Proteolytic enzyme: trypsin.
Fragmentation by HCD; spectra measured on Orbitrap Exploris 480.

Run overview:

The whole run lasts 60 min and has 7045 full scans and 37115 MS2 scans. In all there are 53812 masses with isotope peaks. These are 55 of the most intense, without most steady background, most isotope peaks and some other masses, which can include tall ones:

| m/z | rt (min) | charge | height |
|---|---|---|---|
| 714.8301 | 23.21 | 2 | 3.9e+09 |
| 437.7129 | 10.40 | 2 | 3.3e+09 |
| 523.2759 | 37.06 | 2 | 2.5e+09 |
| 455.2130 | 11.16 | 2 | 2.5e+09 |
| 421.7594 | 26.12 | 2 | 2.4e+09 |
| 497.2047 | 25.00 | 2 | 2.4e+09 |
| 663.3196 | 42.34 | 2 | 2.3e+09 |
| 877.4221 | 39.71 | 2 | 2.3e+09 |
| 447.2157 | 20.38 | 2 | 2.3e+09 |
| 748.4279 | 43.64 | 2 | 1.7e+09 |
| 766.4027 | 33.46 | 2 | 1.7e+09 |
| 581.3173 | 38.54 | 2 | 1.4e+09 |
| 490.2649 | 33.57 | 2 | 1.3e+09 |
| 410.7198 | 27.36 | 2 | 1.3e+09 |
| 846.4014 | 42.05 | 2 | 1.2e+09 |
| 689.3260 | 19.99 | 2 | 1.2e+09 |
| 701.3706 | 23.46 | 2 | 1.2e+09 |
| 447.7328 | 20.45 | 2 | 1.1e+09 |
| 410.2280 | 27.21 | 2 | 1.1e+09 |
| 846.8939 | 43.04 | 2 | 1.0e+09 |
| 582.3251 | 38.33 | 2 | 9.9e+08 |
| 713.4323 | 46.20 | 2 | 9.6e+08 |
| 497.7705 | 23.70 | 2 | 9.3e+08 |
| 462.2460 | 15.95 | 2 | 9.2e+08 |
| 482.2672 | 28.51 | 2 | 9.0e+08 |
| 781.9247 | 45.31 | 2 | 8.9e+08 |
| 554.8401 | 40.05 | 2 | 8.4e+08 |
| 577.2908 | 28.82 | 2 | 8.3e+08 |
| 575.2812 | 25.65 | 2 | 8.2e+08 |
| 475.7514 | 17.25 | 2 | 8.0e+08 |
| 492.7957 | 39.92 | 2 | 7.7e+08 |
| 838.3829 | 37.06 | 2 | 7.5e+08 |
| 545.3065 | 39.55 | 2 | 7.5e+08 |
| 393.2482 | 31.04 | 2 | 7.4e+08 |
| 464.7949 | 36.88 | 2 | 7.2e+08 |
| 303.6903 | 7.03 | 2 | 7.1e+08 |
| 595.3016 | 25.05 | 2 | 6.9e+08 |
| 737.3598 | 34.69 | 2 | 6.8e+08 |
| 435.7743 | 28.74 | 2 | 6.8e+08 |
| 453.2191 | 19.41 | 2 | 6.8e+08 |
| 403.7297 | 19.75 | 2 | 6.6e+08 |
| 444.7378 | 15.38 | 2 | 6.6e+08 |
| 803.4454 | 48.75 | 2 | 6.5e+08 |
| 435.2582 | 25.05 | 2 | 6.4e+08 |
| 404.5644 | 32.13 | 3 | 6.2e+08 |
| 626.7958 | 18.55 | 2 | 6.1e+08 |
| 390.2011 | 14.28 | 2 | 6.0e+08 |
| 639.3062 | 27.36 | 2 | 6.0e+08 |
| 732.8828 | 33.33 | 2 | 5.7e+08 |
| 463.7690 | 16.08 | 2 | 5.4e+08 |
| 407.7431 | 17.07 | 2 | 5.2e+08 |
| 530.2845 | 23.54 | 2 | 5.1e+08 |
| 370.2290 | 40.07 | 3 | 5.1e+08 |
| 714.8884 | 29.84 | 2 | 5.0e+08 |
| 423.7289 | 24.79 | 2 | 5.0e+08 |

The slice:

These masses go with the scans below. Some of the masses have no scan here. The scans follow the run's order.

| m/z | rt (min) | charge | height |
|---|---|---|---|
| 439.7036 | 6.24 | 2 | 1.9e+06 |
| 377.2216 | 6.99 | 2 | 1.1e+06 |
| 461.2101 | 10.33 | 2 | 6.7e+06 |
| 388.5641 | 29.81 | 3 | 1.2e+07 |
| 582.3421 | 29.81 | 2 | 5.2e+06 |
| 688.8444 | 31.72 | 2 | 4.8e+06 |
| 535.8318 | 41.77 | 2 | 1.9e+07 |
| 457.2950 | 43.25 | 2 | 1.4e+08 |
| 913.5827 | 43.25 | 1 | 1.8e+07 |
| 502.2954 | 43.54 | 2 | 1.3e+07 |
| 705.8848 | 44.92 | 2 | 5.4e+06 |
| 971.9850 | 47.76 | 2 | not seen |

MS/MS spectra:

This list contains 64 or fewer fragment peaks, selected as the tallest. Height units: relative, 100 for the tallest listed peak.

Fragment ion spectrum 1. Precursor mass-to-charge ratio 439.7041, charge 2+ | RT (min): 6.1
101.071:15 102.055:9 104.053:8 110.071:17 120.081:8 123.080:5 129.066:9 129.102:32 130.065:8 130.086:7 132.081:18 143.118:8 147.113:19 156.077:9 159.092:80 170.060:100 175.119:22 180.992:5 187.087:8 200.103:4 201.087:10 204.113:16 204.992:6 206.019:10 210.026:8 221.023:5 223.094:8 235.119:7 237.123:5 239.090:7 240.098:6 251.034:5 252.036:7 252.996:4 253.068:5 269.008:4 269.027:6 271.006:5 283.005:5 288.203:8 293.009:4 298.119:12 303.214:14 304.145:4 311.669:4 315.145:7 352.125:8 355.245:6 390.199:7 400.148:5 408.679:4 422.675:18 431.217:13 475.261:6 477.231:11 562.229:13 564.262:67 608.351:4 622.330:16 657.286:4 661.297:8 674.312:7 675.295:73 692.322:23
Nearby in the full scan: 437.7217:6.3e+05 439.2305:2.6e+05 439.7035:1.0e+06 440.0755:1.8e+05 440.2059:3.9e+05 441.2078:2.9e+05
Peak labels:
147.11 → y1 +K
390.20 → y4 +GGE
477.23 → y5 +S
564.26 → y6 +S
692.32 → y7 +Q
315.15 → b2 +WQ
129.10 → y1-18
130.09 → y1-17
674.31 → y7-18
675.30 → y7-17
298.12 → b2-17
101.07 → immonium Q
102.06 → immonium E
159.09 → immonium W
Likeliest peptide: WQSSGGEK
Conf.: 0.99

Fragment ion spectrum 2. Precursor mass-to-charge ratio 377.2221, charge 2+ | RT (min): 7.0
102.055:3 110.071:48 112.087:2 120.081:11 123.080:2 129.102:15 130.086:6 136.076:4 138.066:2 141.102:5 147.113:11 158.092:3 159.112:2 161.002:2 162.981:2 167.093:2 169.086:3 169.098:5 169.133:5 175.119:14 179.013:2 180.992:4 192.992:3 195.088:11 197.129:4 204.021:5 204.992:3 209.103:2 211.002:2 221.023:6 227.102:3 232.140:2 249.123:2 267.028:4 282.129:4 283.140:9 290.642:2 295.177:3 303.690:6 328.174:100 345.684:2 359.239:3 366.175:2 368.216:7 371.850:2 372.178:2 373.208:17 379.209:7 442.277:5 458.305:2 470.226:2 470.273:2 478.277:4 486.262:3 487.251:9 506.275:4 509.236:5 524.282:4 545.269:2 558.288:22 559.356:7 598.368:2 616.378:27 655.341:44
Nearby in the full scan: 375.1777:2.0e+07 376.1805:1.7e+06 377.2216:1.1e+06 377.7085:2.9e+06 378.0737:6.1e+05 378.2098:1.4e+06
Peak labels:
175.12 → y1 +R
359.24 → y3 +LA
458.31 → y4 +V
559.36 → y5 +T
616.38 → y6 +G
195.09 → b2 +HG
158.09 → y1-17
598.37 → y6-18
167.09 → a2
368.22 → precursor-18^2+
110.07 → immonium H
112.09 → immonium R-17
Likeliest peptide: HGTVLAR
Conf.: 0.99
Likely interfering peptide: VPANPEK, 2+, precursor 377.71. Ions: y1 147.11, b2 197.13, y3 373.21, y4 487.25, y5 558.29, y6 655.34

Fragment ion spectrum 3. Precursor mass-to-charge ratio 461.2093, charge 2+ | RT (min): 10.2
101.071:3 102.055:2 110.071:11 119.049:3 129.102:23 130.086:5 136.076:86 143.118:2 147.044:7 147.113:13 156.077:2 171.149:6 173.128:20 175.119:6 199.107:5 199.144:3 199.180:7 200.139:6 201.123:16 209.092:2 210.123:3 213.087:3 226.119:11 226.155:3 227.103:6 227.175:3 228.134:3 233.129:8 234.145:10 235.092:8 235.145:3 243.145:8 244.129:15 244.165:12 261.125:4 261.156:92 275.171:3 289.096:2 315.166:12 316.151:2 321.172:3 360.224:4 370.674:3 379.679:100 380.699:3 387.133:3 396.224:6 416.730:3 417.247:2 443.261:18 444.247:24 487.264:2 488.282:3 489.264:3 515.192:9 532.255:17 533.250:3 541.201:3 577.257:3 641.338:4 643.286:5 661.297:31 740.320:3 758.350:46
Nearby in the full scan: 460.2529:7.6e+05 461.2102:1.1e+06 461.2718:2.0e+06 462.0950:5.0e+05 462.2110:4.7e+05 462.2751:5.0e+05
Peak labels:
147.11 → y1 +K
244.17 → y2 +P
532.26 → y4 +C[Carbamidomethyl]Q
661.30 → y5 +E
758.35 → y6 +P
379.68 → y6^2+
261.13 → b2 +YP
129.10 → y1-18
130.09 → y1-17
226.16 → y2-18
643.29 → y5-18
370.67 → y6-18^2+
233.13 → a2
199.11 → int(PE-28)
209.09 → int(PE-18)
226.12 → int(QP)
227.10 → int(PE)
289.10 → int(C[Carbamidomethyl]Q)
387.13 → int(PEC[Carbamidomethyl])
515.19 → int(PEC[Carbamidomethyl]Q)
101.07 → immonium Q
102.06 → immonium E
136.08 → immonium Y
Likeliest peptide: YPEC[Carbamidomethyl]QPK
Conf.: 0.99

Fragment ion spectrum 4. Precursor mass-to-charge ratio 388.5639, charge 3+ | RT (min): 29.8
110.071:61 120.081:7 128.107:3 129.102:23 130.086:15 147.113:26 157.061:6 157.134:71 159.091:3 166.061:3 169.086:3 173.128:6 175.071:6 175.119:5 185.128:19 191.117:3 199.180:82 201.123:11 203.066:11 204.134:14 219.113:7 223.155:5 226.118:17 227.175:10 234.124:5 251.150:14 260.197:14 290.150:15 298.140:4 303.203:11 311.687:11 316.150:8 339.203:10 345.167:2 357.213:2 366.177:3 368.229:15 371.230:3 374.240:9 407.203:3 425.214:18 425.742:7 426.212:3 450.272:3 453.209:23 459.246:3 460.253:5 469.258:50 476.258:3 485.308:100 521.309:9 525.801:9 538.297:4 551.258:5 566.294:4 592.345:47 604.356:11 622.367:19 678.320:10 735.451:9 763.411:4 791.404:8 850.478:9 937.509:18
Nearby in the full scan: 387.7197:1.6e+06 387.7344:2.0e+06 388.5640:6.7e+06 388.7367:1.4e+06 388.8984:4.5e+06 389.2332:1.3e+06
Peak labels:
147.11 → y1 +K
260.20 → y2 +L
485.31 → y4 +PQ
622.37 → y5 +H
311.69 → y5^2+
735.45 → y6 +L
368.23 → y6^2+
850.48 → y7 +D
425.74 → y7^2+
937.51 → y8 +S
469.26 → y8^2+
525.80 → y9^2+ +I
227.18 → b2 +LI
129.10 → y1-18
130.09 → y1-17
371.23 → y3-17
460.25 → y8-18^2+
199.18 → a2
173.13 → int(IS-28)
175.07 → int(SD-28)
201.12 → int(IS)
203.07 → int(SD)
223.16 → int(LH-28)
226.12 → int(PQ)
251.15 → int(LH)
298.14 → int(ISD-18)
316.15 → int(ISD)
339.20 → int(PQL)
366.18 → int(DLH)
453.21 → int(SDLH)
476.26 → int(LHPQ)
110.07 → immonium H
Likeliest peptide: LISDLHPQLK
Conf.: 0.99

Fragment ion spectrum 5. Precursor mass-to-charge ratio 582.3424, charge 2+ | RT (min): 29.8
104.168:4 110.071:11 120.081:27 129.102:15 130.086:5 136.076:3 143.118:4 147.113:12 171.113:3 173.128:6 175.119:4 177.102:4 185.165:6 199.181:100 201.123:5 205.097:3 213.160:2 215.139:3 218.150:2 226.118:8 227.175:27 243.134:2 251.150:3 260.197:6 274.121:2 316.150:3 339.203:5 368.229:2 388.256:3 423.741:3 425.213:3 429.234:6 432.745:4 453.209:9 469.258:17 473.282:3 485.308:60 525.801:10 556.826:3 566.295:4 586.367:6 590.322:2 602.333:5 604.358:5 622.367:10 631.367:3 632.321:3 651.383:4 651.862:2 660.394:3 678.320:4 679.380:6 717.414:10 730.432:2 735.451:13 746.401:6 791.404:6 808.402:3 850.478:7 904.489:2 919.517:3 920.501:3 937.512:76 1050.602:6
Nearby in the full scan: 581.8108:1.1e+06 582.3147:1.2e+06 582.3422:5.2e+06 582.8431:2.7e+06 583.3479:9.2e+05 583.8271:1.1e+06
The same neutral mass as scan 4, at another charge and at about the same time. The peaks in common include that scan's y4, y5, y6, y6^2+, y7, y8, y8^2+ and y9^2+.
Peak labels:
147.11 → y1 +K
260.20 → y2 +L
388.26 → y3 +Q
485.31 → y4 +P
622.37 → y5 +H
735.45 → y6 +L
368.23 → y6^2+
850.48 → y7 +D
937.51 → y8 +S
469.26 → y8^2+
1050.60 → y9 +I
525.80 → y9^2+
227.18 → b2 +LI
429.23 → b4 +SD
679.38 → b6 +LH
904.49 → b8 +PQ
129.10 → y1-18
130.09 → y1-17
199.18 → a2
651.38 → a6
173.13 → int(IS-28)
201.12 → int(IS)
226.12 → int(PQ)
251.15 → int(LH)
316.15 → int(ISD)
339.20 → int(PQL)
453.21 → int(SDLH)
110.07 → immonium H
Likeliest peptide: LISDLHPQLK
Conf.: 0.99

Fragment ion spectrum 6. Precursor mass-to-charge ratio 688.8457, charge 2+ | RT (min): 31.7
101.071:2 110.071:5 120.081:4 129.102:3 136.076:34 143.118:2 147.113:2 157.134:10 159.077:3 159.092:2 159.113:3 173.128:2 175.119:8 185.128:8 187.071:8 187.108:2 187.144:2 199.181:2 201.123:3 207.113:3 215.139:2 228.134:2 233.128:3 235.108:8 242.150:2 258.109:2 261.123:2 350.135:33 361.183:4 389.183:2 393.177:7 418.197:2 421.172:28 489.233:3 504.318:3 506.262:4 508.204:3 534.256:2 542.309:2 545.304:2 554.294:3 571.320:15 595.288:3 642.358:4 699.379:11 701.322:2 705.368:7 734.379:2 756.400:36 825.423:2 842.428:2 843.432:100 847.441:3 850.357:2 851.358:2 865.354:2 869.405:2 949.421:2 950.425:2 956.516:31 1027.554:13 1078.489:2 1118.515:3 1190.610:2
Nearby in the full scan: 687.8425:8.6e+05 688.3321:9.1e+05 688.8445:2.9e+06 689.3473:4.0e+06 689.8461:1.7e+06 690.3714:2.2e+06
Peak labels:
175.12 → y1 +R
361.18 → y3 +GE
571.32 → y5 +PL
642.36 → y6 +A
699.38 → y7 +G
756.40 → y8 +G
843.43 → y9 +S
956.52 → y10 +I
1027.55 → y11 +A
1190.61 → y12 +Y
187.07 → b2 +GE
350.14 → b3 +Y
421.17 → b4 +A
534.26 → b5 +I
554.29 → y5-17
825.42 → y9-18
159.08 → a2
393.18 → a4
506.26 → a5
157.13 → int(AI-28)
173.13 → int(IS-28)
185.13 → int(AI)
201.12 → int(IS)
207.11 → int(YA-28)
235.11 → int(YA)
136.08 → immonium Y
Likeliest peptide: GEYAISGGAPLGER
Conf.: 0.99

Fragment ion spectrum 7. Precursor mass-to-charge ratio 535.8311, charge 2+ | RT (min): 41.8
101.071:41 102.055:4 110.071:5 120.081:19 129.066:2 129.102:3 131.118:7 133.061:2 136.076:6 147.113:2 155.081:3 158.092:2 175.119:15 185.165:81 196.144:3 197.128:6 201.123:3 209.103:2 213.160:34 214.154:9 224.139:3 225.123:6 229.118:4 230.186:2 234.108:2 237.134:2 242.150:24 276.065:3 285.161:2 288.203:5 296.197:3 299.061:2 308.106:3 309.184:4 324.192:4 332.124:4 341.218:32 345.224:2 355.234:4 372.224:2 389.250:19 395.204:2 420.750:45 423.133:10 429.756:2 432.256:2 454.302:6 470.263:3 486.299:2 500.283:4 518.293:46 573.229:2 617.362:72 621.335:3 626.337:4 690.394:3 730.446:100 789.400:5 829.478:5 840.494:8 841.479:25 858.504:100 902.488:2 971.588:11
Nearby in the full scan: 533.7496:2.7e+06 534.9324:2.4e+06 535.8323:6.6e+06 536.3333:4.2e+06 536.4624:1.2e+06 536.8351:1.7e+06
Peak labels:
175.12 → y1 +R
288.20 → y2 +L
389.25 → y3 +T
518.29 → y4 +E
617.36 → y5 +V
309.18 → y5^2+
730.45 → y6 +L
858.50 → y7 +Q
429.76 → y7^2+
971.59 → y8 +L
486.30 → y8^2+
213.16 → b2 +VL
341.22 → b3 +Q
454.30 → b4 +L
158.09 → y1-17
372.22 → y3-17
500.28 → y4-18
840.49 → y7-18
841.48 → y7-17
420.75 → y7-18^2+
324.19 → b3-17
185.17 → a2
201.12 → int(VE-28)
214.15 → int(LQ-28)
229.12 → int(VE)
242.15 → int(LQ)
355.23 → int(LQL)
470.26 → int(QLVE)
101.07 → immonium Q
102.06 → immonium E
Likeliest peptide: VLQLVETLR
Conf.: 0.99

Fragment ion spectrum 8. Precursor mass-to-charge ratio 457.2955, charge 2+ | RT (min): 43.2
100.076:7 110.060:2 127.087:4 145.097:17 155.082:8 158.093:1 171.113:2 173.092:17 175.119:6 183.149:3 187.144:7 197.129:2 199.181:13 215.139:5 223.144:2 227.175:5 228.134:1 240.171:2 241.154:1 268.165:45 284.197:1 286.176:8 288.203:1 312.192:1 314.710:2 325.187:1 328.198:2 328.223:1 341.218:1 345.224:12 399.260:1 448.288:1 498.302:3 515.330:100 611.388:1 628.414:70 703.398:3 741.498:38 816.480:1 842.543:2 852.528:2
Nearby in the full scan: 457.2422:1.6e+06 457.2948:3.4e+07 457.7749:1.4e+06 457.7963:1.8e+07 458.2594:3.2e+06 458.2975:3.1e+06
Peak labels:
175.12 → y1 +R
288.20 → y2 +L
345.22 → y3 +G
515.33 → y5 +GL
628.41 → y6 +L
314.71 → y6^2+
741.50 → y7 +L
842.54 → y8 +T
173.09 → b2 +AT
286.18 → b3 +L
399.26 → b4 +L
158.09 → y1-17
328.20 → y3-17
498.30 → y5-17
611.39 → y6-17
155.08 → b2-18
268.17 → b3-18
145.10 → a2
448.29 → precursor-18^2+
171.11 → int(LG)
187.14 → int(TL-28)
197.13 → int(TL-18)
199.18 → int(LL-28)
215.14 → int(TL)
227.18 → int(LL)
228.13 → int(GLG)
284.20 → int(LLG)
328.22 → int(TLL)
341.22 → int(LGLG)
Likeliest peptide: ATLLGLGLR
Conf.: 0.95

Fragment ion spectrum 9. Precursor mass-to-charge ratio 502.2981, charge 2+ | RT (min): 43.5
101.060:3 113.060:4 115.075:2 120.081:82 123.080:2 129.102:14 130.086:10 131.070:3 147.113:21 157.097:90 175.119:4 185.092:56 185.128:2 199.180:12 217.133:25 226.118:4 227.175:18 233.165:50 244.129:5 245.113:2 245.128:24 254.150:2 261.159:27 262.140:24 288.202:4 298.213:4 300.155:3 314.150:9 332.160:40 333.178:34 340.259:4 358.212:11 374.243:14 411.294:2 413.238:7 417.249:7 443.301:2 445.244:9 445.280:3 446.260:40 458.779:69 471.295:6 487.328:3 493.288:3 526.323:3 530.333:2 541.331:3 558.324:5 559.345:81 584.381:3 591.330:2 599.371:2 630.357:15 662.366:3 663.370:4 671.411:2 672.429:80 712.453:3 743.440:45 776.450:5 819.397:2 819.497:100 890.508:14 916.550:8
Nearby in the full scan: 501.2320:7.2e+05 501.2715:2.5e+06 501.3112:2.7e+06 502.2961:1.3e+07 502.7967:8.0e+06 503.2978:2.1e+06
Peak labels:
147.11 → y1 +K
262.14 → y2 +D
333.18 → y3 +A
446.26 → y4 +L
559.35 → y5 +L
672.43 → y6 +I
819.50 → y7 +F
916.55 → y8 +P
458.78 → y8^2+
185.09 → b2 +SP
332.16 → b3 +F
445.24 → b4 +I
558.32 → b5 +L
671.41 → b6 +L
129.10 → y1-18
130.09 → y1-17
244.13 → y2-18
245.11 → y2-17
541.33 → y5-18
314.15 → b3-18
157.10 → a2
417.25 → a4
530.33 → a5
493.29 → precursor-18^2+
185.13 → int(LA)
199.18 → int(IL-28)
217.13 → int(PF-28)
227.18 → int(IL)
233.17 → int(FI-28)
245.13 → int(PF)
261.16 → int(FI)
298.21 → int(LLA)
300.16 → int(LAD)
340.26 → int(ILL)
358.21 → int(PFI)
374.24 → int(FIL)
411.29 → int(ILLA)
413.24 → int(LLAD)
471.30 → int(PFIL)
487.33 → int(FILL)
584.38 → int(PFILL)
120.08 → immonium F
Likeliest peptide: SPFILLADK
Conf.: 0.90

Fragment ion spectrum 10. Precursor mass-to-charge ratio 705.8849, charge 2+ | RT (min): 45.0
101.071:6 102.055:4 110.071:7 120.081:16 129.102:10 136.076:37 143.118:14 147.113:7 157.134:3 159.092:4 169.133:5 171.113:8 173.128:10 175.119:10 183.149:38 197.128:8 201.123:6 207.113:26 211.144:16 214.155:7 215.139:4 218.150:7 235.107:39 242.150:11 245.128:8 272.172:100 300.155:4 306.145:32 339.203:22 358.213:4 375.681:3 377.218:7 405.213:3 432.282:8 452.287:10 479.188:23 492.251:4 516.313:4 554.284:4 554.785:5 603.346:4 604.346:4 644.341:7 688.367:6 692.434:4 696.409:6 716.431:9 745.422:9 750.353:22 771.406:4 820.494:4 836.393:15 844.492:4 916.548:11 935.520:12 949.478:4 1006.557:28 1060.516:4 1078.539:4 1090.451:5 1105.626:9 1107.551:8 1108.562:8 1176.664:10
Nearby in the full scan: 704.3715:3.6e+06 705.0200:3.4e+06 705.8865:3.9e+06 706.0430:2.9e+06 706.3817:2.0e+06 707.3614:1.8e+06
Peak labels:
147.11 → y1 +K
218.15 → y2 +A
432.28 → y4 +TI
692.43 → y6 +FL
820.49 → y7 +Q
935.52 → y8 +D
1006.56 → y9 +A
1105.63 → y10 +V
1176.66 → y11 +A
235.11 → b2 +YA
306.15 → b3 +A
405.21 → b4 +V
129.10 → y1-18
201.12 → y2-17
207.11 → a2
377.22 → a4
242.15 → int(AAV)
101.07 → immonium Q
120.08 → immonium F
136.08 → immonium Y
Likeliest peptide: YAAVADQFLTIAK
Conf.: 0.99

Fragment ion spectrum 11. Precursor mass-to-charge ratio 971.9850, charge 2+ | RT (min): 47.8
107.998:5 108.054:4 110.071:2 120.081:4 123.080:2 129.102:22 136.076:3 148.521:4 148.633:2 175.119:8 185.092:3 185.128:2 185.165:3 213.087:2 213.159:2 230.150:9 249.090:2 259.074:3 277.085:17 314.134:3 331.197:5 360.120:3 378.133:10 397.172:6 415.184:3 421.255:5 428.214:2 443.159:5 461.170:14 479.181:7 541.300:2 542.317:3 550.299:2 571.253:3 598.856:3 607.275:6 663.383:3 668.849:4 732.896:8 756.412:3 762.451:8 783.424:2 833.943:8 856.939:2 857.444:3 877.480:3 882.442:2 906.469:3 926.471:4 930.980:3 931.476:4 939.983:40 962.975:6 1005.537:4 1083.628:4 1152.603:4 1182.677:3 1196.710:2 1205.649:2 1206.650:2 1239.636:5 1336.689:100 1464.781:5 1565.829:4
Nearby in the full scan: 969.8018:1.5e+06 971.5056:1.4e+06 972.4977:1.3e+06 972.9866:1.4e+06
Peak labels:
175.12 → y1 +R
421.26 → y3 +FV
550.30 → y4 +E
663.38 → y5 +L
762.45 → y6 +V
877.48 → y7 +D
1005.54 → y8 +Q
1152.60 → y9 +F
1239.64 → y10 +S
1336.69 → y11 +P
668.85 → y11^2+
1464.78 → y12 +K
732.90 → y12^2+
1565.83 → y13 +T
783.42 → y13^2+
833.94 → y14^2+ +T
277.09 → b2 +M[Oxidation]E
378.13 → b3 +T
479.18 → b4 +T
607.28 → b5 +K
213.09 → b2-64
259.07 → b2-18
314.13 → b3-64
360.12 → b3-18
415.18 → b4-64
461.17 → b4-18
249.09 → a2
939.98 → precursor-64^2+
962.98 → precursor-18^2+
185.09 → int(PS)
185.17 → int(VL-28)
213.16 → int(VL)
230.15 → int(TK)
331.20 → int(TTK)
120.08 → immonium F
Likeliest peptide: M[Oxidation]ETTKPSFQDVLEFVR
Conf.: 0.99

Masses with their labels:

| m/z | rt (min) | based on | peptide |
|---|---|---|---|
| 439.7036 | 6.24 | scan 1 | WQSSGGEK |
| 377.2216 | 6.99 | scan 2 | HGTVLAR |
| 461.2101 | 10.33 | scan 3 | YPEC[Carbamidomethyl]QPK |
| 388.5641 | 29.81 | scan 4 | LISDLHPQLK |
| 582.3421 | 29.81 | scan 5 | LISDLHPQLK |
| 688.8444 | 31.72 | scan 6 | GEYAISGGAPLGER |
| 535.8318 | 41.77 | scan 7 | VLQLVETLR |
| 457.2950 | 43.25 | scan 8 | ATLLGLGLR |
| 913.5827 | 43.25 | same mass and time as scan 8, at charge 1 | ATLLGLGLR |
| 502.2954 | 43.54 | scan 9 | SPFILLADK |
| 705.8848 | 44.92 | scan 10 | YAAVADQFLTIAK |
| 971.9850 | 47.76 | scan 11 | M[Oxidation]ETTKPSFQDVLEFVR |